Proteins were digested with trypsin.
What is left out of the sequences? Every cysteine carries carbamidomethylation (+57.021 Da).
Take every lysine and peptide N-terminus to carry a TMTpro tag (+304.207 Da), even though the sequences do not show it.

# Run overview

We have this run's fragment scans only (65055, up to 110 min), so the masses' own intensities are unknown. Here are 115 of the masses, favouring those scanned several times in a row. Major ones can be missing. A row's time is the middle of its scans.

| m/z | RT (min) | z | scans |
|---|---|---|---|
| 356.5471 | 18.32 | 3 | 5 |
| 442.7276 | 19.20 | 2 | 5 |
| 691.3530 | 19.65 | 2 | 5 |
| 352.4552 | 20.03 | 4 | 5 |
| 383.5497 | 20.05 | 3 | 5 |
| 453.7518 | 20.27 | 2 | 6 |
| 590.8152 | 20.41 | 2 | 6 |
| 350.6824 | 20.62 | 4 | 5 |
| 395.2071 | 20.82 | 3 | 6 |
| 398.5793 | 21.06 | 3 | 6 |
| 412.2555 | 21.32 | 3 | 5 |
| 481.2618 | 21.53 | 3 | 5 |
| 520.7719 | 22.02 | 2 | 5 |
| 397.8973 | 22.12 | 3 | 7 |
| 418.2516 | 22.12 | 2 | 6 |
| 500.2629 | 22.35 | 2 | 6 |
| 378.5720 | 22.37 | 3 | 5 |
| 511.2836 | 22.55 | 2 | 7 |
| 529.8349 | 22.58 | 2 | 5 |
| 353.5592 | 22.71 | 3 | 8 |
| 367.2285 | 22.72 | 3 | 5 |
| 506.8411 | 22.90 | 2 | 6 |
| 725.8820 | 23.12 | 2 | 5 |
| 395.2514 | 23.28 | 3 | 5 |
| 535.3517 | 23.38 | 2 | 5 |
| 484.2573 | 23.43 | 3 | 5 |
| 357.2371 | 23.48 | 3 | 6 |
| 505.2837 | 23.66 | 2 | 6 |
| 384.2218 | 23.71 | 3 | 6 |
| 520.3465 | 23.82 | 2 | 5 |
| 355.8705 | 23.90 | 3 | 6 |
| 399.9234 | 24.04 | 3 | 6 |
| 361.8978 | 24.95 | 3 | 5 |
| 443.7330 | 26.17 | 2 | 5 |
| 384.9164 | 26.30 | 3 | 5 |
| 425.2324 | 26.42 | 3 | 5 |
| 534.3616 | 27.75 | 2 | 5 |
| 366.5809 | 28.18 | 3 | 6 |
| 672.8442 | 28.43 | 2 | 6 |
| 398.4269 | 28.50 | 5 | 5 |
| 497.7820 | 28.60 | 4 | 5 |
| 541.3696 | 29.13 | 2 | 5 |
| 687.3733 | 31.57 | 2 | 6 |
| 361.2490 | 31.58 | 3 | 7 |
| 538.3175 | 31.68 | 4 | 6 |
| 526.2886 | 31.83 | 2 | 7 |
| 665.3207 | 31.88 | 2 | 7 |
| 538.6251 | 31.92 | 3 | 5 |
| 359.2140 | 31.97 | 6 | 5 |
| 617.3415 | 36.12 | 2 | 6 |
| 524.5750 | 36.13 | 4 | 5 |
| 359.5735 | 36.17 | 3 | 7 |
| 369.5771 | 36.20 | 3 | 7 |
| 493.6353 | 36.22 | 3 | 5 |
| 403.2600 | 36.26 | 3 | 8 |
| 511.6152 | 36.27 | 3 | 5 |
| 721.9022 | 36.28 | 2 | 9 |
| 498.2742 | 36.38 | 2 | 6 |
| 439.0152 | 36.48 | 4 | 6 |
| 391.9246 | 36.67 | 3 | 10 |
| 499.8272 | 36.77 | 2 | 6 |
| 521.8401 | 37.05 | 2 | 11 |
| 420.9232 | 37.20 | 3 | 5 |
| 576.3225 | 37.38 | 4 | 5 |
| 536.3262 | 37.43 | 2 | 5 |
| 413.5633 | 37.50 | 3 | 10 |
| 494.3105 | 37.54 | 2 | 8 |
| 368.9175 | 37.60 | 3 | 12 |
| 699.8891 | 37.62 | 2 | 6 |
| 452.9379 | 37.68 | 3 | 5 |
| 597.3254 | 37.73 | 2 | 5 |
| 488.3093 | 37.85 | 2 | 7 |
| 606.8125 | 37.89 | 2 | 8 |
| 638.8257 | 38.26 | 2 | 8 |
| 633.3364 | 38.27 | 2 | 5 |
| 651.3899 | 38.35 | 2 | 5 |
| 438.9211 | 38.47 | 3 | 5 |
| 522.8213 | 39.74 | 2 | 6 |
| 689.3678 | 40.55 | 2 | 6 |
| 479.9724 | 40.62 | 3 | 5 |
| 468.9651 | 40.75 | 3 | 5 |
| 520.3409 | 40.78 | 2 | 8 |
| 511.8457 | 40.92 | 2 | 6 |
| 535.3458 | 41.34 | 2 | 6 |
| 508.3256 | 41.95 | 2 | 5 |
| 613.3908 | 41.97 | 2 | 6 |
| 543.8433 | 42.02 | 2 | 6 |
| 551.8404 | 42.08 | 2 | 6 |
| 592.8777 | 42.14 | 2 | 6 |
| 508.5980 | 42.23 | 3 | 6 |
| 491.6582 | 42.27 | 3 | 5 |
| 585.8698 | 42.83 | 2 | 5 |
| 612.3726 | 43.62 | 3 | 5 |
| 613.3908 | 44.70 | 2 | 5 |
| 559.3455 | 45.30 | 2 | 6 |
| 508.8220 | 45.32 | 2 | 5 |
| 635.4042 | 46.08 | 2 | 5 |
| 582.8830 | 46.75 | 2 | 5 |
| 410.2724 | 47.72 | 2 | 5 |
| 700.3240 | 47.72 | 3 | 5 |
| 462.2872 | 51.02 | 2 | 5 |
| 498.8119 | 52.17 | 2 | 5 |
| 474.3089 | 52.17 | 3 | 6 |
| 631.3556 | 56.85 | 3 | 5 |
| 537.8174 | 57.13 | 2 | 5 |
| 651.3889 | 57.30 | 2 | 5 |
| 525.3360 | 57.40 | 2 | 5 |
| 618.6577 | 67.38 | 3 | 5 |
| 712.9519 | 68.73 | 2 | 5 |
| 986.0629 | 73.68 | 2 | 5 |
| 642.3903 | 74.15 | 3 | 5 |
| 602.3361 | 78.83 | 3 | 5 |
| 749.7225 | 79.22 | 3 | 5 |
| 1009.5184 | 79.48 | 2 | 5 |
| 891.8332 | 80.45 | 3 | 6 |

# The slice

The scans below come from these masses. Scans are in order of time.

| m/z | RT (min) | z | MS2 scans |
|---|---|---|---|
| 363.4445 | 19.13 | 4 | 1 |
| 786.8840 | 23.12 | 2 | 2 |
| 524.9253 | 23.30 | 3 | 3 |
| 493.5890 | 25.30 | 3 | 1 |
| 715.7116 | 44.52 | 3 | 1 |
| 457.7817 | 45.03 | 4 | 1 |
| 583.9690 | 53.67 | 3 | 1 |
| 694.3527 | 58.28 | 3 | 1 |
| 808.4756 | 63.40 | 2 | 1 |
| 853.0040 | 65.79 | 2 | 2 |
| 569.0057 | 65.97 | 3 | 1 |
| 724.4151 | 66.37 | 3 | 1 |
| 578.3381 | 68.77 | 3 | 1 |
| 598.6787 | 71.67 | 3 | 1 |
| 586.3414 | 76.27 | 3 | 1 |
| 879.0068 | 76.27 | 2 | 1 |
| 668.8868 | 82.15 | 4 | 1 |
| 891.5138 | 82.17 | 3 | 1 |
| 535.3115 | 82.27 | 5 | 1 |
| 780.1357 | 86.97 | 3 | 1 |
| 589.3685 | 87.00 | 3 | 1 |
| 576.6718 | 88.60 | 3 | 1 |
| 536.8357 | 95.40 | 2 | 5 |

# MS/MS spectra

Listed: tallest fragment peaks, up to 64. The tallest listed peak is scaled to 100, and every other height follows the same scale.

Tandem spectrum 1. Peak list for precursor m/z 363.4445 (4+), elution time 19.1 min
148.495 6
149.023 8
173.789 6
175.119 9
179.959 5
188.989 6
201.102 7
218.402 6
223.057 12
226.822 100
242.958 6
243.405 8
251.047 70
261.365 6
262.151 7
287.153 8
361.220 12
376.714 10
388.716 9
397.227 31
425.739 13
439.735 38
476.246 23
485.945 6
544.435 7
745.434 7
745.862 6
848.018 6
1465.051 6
Annotated peaks:
175.119  y1 +R
262.151  y2 +S
361.220  y3 +V
476.246  y4 +D
287.153  y5++ +P
439.735  b6++
Shortlist:
1) RGESSGPDVSR (very high)

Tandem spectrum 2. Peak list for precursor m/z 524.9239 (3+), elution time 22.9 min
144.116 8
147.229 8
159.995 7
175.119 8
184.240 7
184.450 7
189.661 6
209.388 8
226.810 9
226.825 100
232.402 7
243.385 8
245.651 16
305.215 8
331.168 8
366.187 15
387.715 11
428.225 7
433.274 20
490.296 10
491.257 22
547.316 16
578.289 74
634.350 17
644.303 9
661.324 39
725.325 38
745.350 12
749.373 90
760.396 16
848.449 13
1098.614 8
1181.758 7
Annotated peaks:
175.119  y1 +R
491.257  y4 +NTT
578.289  y5 +S
725.325  y6 +M[Oxidation]
433.274  b1 +Q
490.296  b2 +G
547.316  b3 +G
634.350  b4 +S
749.373  b5 +D
848.449  b6 +V
661.324  y6-CH4SO
760.396  y7-CH4SO
305.215  intact tag
Shortlist:
1) QGGSDVM[Oxidation]SNTTR (very high)

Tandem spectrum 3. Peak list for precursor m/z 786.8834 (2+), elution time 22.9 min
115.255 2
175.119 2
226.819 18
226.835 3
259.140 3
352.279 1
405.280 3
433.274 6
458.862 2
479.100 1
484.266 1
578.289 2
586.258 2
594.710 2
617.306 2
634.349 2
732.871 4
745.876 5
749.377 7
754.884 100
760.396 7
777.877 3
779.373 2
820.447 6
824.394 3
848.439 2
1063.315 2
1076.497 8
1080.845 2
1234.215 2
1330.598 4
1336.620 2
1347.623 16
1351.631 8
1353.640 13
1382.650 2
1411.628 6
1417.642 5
The same neutral mass as scan 2, at another charge and at about the same time. Recurring here: that scan's b1, b4, b5, b6, y1 and y5.
Annotated peaks:
175.119  y1 +R
578.289  y5
824.394  y7 +VM[Oxidation]
433.274  b1 +Q
634.349  b4 +GGS
749.377  b5 +D
848.439  b6 +V
259.140  y2-NH3
760.396  y7-CH4SO
1076.497  y11-CH4SO
405.280  a1
820.447  a6
754.884  precursor-CH4SO++
777.877  precursor-H2O++
Shortlist:
1) QGGSDVM[Oxidation]SNTTR (high)

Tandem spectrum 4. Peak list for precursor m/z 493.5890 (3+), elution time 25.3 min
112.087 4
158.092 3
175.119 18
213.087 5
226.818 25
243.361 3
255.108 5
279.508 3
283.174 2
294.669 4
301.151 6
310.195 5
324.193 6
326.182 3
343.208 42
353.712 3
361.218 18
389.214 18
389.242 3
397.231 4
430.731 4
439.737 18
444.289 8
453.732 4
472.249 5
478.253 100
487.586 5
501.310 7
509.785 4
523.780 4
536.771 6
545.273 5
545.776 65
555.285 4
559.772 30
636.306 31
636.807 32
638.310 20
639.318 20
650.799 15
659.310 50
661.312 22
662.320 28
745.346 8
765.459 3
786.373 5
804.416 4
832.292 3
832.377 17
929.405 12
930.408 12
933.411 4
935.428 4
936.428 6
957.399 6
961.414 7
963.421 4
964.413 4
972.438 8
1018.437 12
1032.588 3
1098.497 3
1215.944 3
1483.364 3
Against scan 1, this peptide measures about 28.00 Da heavier. Recurring here: scan 1's b6++ and y1. Moved by the same mass, divided by the ion's charge: scan 1's y3 to 389.214, y5++ to 301.151.
Annotated peaks:
175.119  y1 +R
389.214  y3 +VS[Formyl]
301.151  y5++ +PD
745.346  y7 +SG
832.377  y8 +S
961.414  y9 +E
1018.437  y10 +G
324.193  b3++ +RGE
439.737  b6++ +SSG
545.776  b8++ +PD
158.092  y1-NH3
501.310  b2-NH3
804.416  b5-NH3
430.731  b6-H2O++
536.771  b8-H2O++
487.586  precursor-H2O+++
112.087  Imm-R-NH3
Shortlist:
1) RGESSGPDVS[Formyl]R (moderate)
2) RGESS[Formyl]GPDVSR (very low)

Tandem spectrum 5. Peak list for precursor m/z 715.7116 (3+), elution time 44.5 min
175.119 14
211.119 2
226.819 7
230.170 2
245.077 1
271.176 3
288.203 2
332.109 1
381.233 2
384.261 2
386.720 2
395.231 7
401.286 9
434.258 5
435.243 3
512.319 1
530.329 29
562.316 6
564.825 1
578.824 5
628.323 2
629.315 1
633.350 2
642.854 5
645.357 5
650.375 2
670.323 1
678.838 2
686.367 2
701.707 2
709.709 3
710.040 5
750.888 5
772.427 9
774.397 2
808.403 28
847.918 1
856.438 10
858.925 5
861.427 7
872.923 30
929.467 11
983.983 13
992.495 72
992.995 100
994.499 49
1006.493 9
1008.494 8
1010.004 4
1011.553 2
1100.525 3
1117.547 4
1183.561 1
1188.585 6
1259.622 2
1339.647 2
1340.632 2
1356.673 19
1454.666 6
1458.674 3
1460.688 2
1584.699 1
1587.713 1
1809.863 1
Annotated peaks:
175.119  y1 +R
288.203  y2 +L
401.286  y3 +L
530.329  y4 +E
645.357  y5 +D
774.397  y6 +E
861.427  y7 +S
1117.547  y9 +QQ
1188.585  y10 +A
1259.622  y11 +A
1356.673  y12 +P
678.838  y12++
856.438  y15++ +QAR
434.258  b1 +E
562.316  b2 +Q
633.350  b3 +A
395.231  b4++ +R
578.824  b8++
642.854  b9++ +Q
686.367  b10++ +S
750.888  b11++ +E
808.403  b12++ +D
872.923  b13++ +E
929.467  b14++ +L
271.176  y2-NH3
384.261  y3-NH3
512.319  y4-H2O
628.323  y5-NH3
1100.525  y9-NH3
1339.647  y12-NH3
670.323  y12-NH3++
847.918  y15-NH3++
772.427  b4-NH3
386.720  b4-NH3++
435.243  b5-NH3++
1011.553  b7-NH3
709.709  precursor-H2O+++
710.040  precursor-NH3+++
245.077  internal ED
332.109  internal SED
Shortlist:
1) EQARPAAQQSEDELLR (very high)

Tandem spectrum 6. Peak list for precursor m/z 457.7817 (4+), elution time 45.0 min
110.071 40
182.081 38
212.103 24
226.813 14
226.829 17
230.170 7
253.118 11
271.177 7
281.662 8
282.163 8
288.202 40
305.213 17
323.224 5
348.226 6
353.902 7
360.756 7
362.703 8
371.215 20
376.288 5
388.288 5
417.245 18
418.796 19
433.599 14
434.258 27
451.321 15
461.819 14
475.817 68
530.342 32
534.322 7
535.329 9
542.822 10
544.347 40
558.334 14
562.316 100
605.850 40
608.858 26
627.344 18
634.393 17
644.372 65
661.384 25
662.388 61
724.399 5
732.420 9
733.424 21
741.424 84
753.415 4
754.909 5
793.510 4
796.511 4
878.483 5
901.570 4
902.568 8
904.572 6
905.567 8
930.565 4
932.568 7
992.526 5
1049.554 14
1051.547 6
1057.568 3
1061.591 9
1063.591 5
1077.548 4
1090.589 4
Annotated peaks:
288.202  y2 +IR
417.245  y3 +E
644.372  y5 +NI
741.424  y6 +P
371.215  y6++
878.483  y7 +H
992.526  y8 +N
418.796  b2++ +VK
475.817  b3++ +N
544.347  b4++ +H
433.599  b6+++ +PN
271.177  y2-NH3
627.344  y5-NH3
724.399  y6-NH3
362.703  y6-NH3++
376.288  a1
110.071  Imm-H
305.213  intact tag
Shortlist:
1) VKNHPNIEIR (very high)

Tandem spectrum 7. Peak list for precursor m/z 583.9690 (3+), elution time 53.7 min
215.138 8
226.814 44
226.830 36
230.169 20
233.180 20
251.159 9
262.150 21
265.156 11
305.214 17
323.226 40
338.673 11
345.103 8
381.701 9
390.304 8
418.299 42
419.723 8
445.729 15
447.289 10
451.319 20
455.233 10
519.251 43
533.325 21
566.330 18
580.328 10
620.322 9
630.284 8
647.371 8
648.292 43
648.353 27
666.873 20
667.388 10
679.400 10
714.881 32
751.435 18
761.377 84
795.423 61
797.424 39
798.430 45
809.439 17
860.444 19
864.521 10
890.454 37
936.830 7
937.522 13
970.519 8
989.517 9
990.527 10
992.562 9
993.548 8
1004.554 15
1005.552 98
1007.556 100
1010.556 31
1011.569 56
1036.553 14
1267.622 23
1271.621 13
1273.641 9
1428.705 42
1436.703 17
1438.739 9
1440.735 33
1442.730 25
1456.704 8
Annotated peaks:
262.150  y2 +SR
519.251  y5 +GAE
648.292  y6 +E
761.377  y7 +I
860.444  y8 +V
418.299  b1 +I
533.325  b2 +N[Deamidated]
648.353  b3 +D
890.454  b5 +NQ
989.517  b6 +V
630.284  y6-H2O
390.304  a1
345.103  internal N[Deamidated]DN
305.214  intact tag
990.527  b6 iso1
Shortlist:
1) IN[Deamidated]DNQVIEGAESR (very high)

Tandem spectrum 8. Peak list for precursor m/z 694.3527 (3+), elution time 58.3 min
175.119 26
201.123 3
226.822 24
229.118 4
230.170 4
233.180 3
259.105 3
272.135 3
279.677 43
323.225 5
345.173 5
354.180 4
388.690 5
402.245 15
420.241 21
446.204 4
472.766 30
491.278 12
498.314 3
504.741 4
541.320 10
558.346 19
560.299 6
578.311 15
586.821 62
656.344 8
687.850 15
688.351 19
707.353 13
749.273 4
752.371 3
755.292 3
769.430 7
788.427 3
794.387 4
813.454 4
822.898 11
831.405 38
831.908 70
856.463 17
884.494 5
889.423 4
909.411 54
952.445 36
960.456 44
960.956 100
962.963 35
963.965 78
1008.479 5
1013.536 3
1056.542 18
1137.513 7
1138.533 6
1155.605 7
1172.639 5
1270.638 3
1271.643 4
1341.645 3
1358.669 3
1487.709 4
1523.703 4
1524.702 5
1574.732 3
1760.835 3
Annotated peaks:
175.119  y1 +R
402.245  y3 +LN
558.346  y4 +R
279.677  y4++
472.766  y8++
1172.639  y10 +VE
586.821  y10++
687.850  y12++ +SD
752.371  y13++ +E
831.405  y15++ +AS
420.241  b1 +D
491.278  b2 +A
578.311  b3 +S
707.353  b4 +E
794.387  b5 +S
909.411  b6 +D
1008.479  b7 +V
1137.513  b8 +E
1523.703  b12
272.135  y2-NH3
541.320  y4-NH3
656.344  y5-NH3
769.430  y6-NH3
856.463  y7-NH3
1056.542  y9-NH3
1155.605  y10-NH3
1270.638  y11-NH3
822.898  y15-NH3++
560.299  b3-H2O
688.351  precursor-H2O+++
201.123  internal SL
229.118  internal VE
831.908  y15++ iso1
1271.643  y11-NH3 iso1
1524.702  b12 iso1
Shortlist:
1) DASESDVEASLDRLNR (very high)

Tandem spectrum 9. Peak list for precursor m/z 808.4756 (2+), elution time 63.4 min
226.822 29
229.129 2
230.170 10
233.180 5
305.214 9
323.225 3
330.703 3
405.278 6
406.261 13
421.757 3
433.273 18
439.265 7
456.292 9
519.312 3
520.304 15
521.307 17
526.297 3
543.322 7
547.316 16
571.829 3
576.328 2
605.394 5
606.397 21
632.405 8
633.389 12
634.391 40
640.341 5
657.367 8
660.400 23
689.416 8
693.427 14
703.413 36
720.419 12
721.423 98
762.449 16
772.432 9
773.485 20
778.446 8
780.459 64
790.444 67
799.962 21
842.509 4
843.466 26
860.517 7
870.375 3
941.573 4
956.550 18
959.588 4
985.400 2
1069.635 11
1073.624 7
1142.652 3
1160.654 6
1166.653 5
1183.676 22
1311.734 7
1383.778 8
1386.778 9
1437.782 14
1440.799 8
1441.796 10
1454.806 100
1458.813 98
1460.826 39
Annotated peaks:
456.292  y4
543.322  y5 +S
657.367  y6 +N
843.466  y8 +SV
956.550  y9 +I
1069.635  y10 +L
1183.676  y11 +N
433.273  b1 +Q
547.316  b2 +N
660.400  b3 +L
773.485  b4 +I
860.517  b5 +S
959.588  b6 +V
1073.624  b7 +N
1160.654  b8 +S
229.129  y2-NH3
439.265  y4-NH3
526.297  y5-NH3
640.341  y6-NH3
1166.653  y11-NH3
842.509  b5-H2O
941.573  b6-H2O
1142.652  b8-H2O
405.278  a1
632.405  a3
799.962  precursor-NH3++
305.214  intact tag
Shortlist:
1) QNLISVNSPIAR (very high)

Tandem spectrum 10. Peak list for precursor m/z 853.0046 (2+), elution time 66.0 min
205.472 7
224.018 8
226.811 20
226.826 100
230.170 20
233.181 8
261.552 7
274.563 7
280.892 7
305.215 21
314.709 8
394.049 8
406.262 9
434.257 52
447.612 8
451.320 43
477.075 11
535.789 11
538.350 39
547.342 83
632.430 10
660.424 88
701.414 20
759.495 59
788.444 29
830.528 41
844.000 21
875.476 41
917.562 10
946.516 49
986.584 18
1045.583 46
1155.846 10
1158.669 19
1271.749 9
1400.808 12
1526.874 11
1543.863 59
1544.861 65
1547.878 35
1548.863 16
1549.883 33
Annotated peaks:
451.320  y1 +K
538.350  y2 +S
701.414  y3 +Y
788.444  y4 +S
875.476  y5 +S
946.516  y6 +A
1045.583  y7 +V
1158.669  y8 +I
1271.749  y9 +L
434.257  b1 +E
547.342  b2 +L
660.424  b3 +I
759.495  b4 +V
830.528  b5 +A
917.562  b6 +S
986.584  b7-H2O
406.262  a1
632.430  a3
844.000  precursor-H2O++
305.215  intact tag
Shortlist:
1) ELIVASSYSK (very high)

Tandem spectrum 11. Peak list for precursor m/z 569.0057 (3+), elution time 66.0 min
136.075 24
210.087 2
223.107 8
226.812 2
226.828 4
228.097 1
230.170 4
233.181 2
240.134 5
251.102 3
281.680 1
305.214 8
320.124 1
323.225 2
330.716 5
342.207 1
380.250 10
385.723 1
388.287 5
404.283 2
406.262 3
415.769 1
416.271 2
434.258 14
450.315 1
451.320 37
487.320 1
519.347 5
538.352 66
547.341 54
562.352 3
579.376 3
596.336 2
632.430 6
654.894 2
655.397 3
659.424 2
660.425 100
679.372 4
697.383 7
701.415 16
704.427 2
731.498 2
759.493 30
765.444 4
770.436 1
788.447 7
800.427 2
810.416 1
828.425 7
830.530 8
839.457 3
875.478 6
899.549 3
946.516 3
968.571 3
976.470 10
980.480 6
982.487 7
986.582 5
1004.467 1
Same neutral mass as scan 10, in a different charge state and at about the same time. Recurring here: that scan's b4, b5, y1, y2, y3, y4, y5 and y6.
Annotated peaks:
451.320  y1 +K
538.352  y2 +S
701.415  y3 +Y
788.447  y4 +S
875.478  y5 +S
946.516  y6 +A
434.258  b1 +E
547.341  b2 +L
660.425  b3 +I
759.493  b4 +V
830.530  b5 +A
342.207  y3-H2O++
770.436  y4-H2O
385.723  y4-H2O++
899.549  b6-H2O
986.582  b7-H2O
406.262  a1
519.347  a2
632.430  a3
731.498  a4
223.107  internal SY-CO
251.102  internal SY
136.075  Imm-Y
305.214  intact tag
Shortlist:
1) ELIVASSYSK (very high)

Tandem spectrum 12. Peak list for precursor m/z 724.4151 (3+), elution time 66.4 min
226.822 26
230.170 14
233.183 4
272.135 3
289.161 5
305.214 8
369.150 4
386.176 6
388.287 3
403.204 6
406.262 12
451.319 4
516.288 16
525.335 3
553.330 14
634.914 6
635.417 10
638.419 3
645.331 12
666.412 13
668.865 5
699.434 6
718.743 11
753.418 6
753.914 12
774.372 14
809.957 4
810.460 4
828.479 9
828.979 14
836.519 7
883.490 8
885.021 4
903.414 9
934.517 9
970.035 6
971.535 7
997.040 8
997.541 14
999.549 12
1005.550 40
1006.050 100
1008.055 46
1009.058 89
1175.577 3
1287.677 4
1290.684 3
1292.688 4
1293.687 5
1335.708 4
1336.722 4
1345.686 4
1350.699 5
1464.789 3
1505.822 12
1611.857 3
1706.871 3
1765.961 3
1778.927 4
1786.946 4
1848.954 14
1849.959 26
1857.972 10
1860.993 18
Annotated peaks:
289.161  y2 +NR
403.204  y3 +N
516.288  y4 +I
645.331  y5 +E
774.372  y6 +E
903.414  y7 +E
1335.708  y8 +K
1505.822  y10 +GI
753.418  y10++
809.957  y11++ +I
1765.961  y12 +F
883.490  y12++
406.262  b1 +T
553.330  b2 +F
666.412  b3 +I
836.519  b5 +GI
634.914  b6++ +K
699.434  b7++ +E
828.479  b9++ +EE
885.021  b10++ +I
272.135  y2-NH3
386.176  y3-NH3
525.335  a2
638.419  a3
718.743  precursor-NH3+++
305.214  intact tag
810.460  y11++ iso1
828.979  b9++ iso1
1336.722  y8 iso1
Shortlist:
1) TFIGIKEEEINNR (very high)

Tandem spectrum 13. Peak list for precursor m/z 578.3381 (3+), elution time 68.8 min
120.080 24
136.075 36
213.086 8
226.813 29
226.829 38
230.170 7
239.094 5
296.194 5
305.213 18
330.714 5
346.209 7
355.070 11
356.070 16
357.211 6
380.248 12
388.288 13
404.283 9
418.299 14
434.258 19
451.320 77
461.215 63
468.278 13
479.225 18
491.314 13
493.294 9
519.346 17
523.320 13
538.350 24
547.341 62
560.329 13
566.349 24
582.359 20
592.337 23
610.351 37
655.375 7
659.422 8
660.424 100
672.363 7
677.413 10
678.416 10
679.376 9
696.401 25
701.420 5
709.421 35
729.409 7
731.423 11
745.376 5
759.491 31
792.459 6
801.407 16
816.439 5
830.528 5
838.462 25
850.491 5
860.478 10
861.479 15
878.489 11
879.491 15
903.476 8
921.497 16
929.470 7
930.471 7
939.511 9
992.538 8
Against scan 11, this peptide measures about 28.00 Da heavier. Recurring here: scan 11's b1, b2, b3, b4, b5 and y1. Moved by the same mass: that scan's y2 to 566.349, y3 to 729.409, y4 to 816.439, y5 to 903.476.
Annotated peaks:
451.320  y1 +K
566.349  y2 +S[Formyl]
729.409  y3 +Y
816.439  y4 +S
903.476  y5 +S
434.258  b1 +E
547.341  b2 +L
660.424  b3 +I
759.491  b4 +V
830.528  b5 +A
519.346  a2
136.075  Imm-Y
305.213  intact tag
Shortlist:
1) ELIVASSYS[Formyl]K (low)
2) ELIVASS[Formyl]YSK (very low)

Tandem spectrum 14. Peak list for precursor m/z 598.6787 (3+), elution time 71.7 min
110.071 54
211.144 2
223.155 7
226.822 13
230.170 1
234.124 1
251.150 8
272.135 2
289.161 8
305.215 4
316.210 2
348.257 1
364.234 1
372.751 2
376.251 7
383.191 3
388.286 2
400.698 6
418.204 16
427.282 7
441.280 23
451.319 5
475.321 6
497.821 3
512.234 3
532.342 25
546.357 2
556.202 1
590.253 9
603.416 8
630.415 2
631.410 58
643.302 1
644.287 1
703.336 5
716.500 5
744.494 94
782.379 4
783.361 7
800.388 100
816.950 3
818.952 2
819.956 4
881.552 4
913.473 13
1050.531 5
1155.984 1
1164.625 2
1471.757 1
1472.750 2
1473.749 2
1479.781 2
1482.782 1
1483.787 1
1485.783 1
Annotated peaks:
289.161  y2 +NR
418.204  y3 +E
590.253  y5 +GD
703.336  y6 +L
800.388  y7 +P
400.698  y7++
913.473  y8 +L
1050.531  y9 +H
376.251  b1 +A
475.321  b2 +V
532.342  b3 +G
631.410  b4 +V
744.494  b5 +L
881.552  b6 +H
441.280  b6++
497.821  b7++ +L
272.135  y2-NH3
782.379  y7-H2O
783.361  y7-NH3
348.257  a1
603.416  a4
716.500  a5
211.144  internal LP
223.155  internal LH-CO
251.150  internal LH
364.234  internal LHL
383.191  internal PLGD
512.234  internal PLGDE
110.071  Imm-H
305.215  intact tag
Shortlist:
1) AVGVLHLPLGDENR (very high)

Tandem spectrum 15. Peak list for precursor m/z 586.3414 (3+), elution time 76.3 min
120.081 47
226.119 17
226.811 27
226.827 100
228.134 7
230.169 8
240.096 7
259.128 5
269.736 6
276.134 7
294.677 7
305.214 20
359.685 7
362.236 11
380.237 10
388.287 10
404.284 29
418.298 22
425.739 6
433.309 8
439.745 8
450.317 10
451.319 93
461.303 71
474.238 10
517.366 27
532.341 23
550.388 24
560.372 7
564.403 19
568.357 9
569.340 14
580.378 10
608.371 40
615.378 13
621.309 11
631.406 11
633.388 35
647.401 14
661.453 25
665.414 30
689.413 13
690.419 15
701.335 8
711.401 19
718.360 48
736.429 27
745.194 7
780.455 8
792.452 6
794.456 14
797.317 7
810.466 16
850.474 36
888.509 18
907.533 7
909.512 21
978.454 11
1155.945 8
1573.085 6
Annotated peaks:
451.319  y1 +K
550.388  y2 +V
665.414  y3 +S[Formyl]
794.456  y4 +E
907.533  y5 +L
362.236  b1 +G
461.303  b2 +V
608.371  b3 +F
736.429  b4 +Q
850.474  b5 +N
647.401  y3-H2O
433.309  a2
580.378  a3
120.081  Imm-F
305.214  intact tag
Shortlist:
1) GVFQNLES[Formyl]VK (high)

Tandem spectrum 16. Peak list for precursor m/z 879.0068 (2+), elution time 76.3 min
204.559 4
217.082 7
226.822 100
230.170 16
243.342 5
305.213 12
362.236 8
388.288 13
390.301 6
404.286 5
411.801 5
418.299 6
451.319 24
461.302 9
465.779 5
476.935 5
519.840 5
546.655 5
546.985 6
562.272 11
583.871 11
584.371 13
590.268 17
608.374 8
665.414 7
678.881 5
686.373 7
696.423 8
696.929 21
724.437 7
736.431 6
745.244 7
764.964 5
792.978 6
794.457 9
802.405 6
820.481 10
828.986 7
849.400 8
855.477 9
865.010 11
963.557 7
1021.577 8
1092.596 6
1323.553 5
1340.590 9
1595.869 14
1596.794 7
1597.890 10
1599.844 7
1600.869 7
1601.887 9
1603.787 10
Same neutral mass as scan 15, in a different charge state and at about the same time. Shared peaks include scan 15's b1, b2, b3, b4, y1, y3 and y4.
Annotated peaks:
451.319  y1 +K
665.414  y3 +S[Formyl]V
794.457  y4 +E
1021.577  y6 +NL
362.236  b1 +G
461.302  b2 +V
608.374  b3 +F
736.431  b4 +Q
963.557  b6 +NL
1092.596  b7 +E
305.213  intact tag
Shortlist:
1) GVFQNLES[Formyl]VK (high)

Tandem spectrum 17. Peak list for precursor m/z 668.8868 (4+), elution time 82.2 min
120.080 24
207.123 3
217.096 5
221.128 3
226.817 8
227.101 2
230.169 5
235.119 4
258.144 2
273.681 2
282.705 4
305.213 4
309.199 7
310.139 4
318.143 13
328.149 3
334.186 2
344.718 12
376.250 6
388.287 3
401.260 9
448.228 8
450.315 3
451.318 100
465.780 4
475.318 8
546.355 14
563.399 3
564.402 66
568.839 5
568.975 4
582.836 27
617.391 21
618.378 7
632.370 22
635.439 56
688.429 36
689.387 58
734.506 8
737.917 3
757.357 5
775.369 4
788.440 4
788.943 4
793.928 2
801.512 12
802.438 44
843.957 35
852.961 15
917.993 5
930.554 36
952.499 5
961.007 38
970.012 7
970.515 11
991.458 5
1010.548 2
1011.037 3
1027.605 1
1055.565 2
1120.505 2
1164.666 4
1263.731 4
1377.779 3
Annotated peaks:
451.318  y1 +K
564.402  y2 +L
282.705  y2++
635.439  y3 +A
734.506  y4 +V
376.250  b1 +A
475.318  b2 +V
546.355  b3 +A
617.391  b4 +A
688.429  b5 +A
801.512  b6 +I
930.554  b7 +E
1027.605  b8 +P
1164.666  b9 +H
582.836  b9++
1263.731  b10 +V
632.370  b10++
1377.779  b11 +N
689.387  b11++
737.917  b12++ +P
802.438  b13++ +E
852.961  b14++ +T
970.012  b16++ +FS
793.928  b13-NH3++
843.957  b14-H2O++
961.007  b16-H2O++
1010.548  b17-H2O++
1011.037  b17-NH3++
207.123  internal PH-CO
227.101  internal EP
235.119  internal PH
258.144  internal SVA
310.139  internal PET-H2O
328.149  internal PET
334.186  internal PHV
448.228  internal PHVN
120.080  Imm-F
305.213  intact tag
970.515  b16++ iso1
Shortlist:
1) AVAAAIEPHVNPETFSVALK (very high)

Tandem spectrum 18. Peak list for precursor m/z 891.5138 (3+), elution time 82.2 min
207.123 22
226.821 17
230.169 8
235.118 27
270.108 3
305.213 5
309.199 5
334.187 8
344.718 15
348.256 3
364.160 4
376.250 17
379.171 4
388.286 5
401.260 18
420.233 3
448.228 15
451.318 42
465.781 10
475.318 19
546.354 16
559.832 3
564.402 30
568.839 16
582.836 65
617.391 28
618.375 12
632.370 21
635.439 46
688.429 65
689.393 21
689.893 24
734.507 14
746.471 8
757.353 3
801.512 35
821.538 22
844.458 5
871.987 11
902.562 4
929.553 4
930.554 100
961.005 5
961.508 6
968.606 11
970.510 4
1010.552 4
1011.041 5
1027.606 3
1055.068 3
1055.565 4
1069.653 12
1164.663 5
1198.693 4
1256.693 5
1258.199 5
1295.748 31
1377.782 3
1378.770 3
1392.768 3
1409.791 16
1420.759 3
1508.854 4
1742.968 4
The same neutral mass as scan 17, at another charge and at about the same time. The peaks in common include scan 17's b9++, b10++, b11, b11++, y1, y2, y3 and y4.
Annotated peaks:
451.318  y1 +K
564.402  y2 +L
635.439  y3 +A
734.507  y4 +V
821.538  y5 +S
968.606  y6 +F
1069.653  y7 +T
1198.693  y8 +E
1295.748  y9 +P
1409.791  y10 +N
1508.854  y11 +V
1742.968  y13 +PH
871.987  y13++
376.250  b1 +A
475.318  b2 +V
546.354  b3 +A
617.391  b4 +A
688.429  b5 +A
801.512  b6 +I
930.554  b7 +E
1027.606  b8 +P
1164.663  b9 +H
582.836  b9++
632.370  b10++ +V
1377.782  b11 +N
689.393  b11++
1055.068  b18++
1392.768  y10-NH3
1055.565  y17-NH3++
961.005  b16-H2O++
961.508  b16-NH3++
1011.041  b17-NH3++
348.256  a1
902.562  a7
207.123  internal PH-CO
235.118  internal PH
334.187  internal PHV
364.160  internal EPH
448.228  internal PHVN
305.213  intact tag
689.893  b11++ iso1
Shortlist:
1) AVAAAIEPHVNPETFSVALK (very high)

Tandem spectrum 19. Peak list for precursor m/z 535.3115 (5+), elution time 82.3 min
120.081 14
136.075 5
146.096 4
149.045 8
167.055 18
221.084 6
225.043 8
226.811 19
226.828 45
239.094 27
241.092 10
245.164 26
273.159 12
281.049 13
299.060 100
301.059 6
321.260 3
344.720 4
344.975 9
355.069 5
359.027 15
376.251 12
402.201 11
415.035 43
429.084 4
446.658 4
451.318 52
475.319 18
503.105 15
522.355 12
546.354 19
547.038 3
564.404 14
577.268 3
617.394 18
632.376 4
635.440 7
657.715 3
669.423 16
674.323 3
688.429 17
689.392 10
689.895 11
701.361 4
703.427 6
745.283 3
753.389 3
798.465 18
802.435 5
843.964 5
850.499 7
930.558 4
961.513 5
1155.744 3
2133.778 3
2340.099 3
The same neutral mass as scan 18, at another charge and at about the same time. Shared peaks include that scan's b4, b5, b7, b10++, b11++, y1, y2 and y3.
Annotated peaks:
451.318  y1 +K
564.404  y2 +L
635.440  y3 +A
376.251  b1 +A
475.319  b2 +V
546.354  b3 +A
617.394  b4 +A
688.429  b5 +A
930.558  b7 +IE
632.376  b10++ +PHV
689.392  b11++ +N
802.435  b13++ +PE
843.964  b14-H2O++
674.323  internal PHVNPE
120.081  Imm-F
689.895  b11++ iso1
Shortlist:
1) AVAAAIEPHVNPETFSVALK (very high)

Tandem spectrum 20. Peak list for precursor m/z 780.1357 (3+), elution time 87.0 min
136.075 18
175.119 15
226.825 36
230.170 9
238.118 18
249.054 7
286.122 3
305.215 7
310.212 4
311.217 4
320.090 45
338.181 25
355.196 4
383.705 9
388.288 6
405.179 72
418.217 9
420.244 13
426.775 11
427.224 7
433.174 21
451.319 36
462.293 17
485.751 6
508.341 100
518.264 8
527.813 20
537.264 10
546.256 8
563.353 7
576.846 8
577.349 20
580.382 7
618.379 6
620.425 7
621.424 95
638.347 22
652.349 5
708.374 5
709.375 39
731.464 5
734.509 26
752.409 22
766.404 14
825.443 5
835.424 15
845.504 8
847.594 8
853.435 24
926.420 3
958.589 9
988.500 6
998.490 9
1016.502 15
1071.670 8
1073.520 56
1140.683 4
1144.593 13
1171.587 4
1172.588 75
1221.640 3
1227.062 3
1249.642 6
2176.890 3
Annotated peaks: -
Shortlist: unknown

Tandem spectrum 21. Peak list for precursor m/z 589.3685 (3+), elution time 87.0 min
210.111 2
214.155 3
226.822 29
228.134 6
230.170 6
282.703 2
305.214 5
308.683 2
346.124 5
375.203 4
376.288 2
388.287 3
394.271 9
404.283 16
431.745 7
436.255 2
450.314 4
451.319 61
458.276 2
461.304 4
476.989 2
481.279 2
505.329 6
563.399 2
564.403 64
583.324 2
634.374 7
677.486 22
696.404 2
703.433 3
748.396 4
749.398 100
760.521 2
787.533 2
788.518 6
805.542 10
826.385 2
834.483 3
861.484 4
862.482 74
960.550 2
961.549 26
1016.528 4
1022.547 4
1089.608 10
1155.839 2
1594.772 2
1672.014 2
Annotated peaks:
451.319  y1 +K
564.403  y2 +L
282.703  y2++
677.486  y3 +I
805.542  y4 +Q
404.283  b1 +V
505.329  b2 +T
634.374  b3 +E
749.398  b4 +D
862.482  b5 +L
961.549  b6 +V
1089.608  b7 +Q
787.533  y4-H2O
788.518  y4-NH3
376.288  a1
834.483  a5
228.134  internal VQ
346.124  internal TED
305.214  intact tag
Shortlist:
1) VTEDLVQILK (very high)

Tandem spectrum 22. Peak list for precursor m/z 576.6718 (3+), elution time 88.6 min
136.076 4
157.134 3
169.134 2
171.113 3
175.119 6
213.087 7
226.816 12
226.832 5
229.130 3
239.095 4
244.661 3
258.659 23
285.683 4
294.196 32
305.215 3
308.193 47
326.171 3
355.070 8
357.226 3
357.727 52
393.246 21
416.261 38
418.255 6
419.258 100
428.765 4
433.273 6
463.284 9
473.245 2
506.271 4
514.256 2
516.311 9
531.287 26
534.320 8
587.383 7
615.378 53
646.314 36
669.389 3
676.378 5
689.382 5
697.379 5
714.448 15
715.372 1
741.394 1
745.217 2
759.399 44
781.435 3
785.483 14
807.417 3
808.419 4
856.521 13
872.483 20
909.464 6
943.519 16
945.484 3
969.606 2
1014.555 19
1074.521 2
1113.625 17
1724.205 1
Annotated peaks:
175.119  y1 +R
416.261  y4 +GLA
531.287  y5 +D
646.314  y6 +D
759.399  y7 +L
872.483  y8 +L
943.519  y9 +A
1014.555  y10 +A
1113.625  y11 +V
419.258  b1 +N
516.311  b2 +P
615.378  b3 +V
714.448  b4 +V
785.483  b5 +A
856.521  b6 +A
969.606  b7 +L
229.130  y2-NH3
514.256  y5-NH3
741.394  y7-H2O
587.383  a3
171.113  internal VA
305.215  intact tag
Shortlist:
1) NPVVAALLDDGLAR (very high)
Apparently also in the isolation window: TGPEAILELEHMGLPFSR/4 at m/z 576.06, with b2 463.284, y4 506.271, y6 676.378, b4 689.382, y7 807.417

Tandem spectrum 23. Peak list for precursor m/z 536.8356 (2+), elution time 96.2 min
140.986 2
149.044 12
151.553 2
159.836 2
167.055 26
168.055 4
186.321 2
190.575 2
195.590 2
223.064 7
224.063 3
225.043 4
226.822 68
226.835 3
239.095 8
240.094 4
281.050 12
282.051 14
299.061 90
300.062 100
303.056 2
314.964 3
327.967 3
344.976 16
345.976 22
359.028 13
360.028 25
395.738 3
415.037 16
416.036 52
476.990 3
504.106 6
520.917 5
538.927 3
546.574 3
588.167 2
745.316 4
Annotated peaks: -
Shortlist: not identified

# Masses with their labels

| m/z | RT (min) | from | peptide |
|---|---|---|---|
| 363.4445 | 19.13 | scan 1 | RGESSGPDVSR |
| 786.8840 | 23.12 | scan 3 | QGGSDVM[Oxidation]SNTTR |
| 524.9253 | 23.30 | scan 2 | QGGSDVM[Oxidation]SNTTR |
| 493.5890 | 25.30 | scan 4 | RGESSGPDVS[Formyl]R (site uncertain) |
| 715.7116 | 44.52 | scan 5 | EQARPAAQQSEDELLR |
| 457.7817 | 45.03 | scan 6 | VKNHPNIEIR |
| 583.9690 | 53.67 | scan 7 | IN[Deamidated]DNQVIEGAESR |
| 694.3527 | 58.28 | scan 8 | DASESDVEASLDRLNR |
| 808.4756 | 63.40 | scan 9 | QNLISVNSPIAR |
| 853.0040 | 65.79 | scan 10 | ELIVASSYSK |
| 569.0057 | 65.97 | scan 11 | ELIVASSYSK |
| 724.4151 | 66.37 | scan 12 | TFIGIKEEEINNR |
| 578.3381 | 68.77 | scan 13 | ELIVASSYS[Formyl]K (site uncertain) |
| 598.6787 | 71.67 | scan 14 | AVGVLHLPLGDENR |
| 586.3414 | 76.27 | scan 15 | GVFQNLES[Formyl]VK |
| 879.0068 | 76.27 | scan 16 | GVFQNLES[Formyl]VK |
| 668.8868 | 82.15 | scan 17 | AVAAAIEPHVNPETFSVALK |
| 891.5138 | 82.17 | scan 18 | AVAAAIEPHVNPETFSVALK |
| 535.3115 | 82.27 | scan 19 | AVAAAIEPHVNPETFSVALK |
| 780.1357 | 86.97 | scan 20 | no label |
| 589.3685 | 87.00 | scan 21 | VTEDLVQILK |
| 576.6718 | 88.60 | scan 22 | NPVVAALLDDGLAR |
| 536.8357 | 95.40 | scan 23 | no label |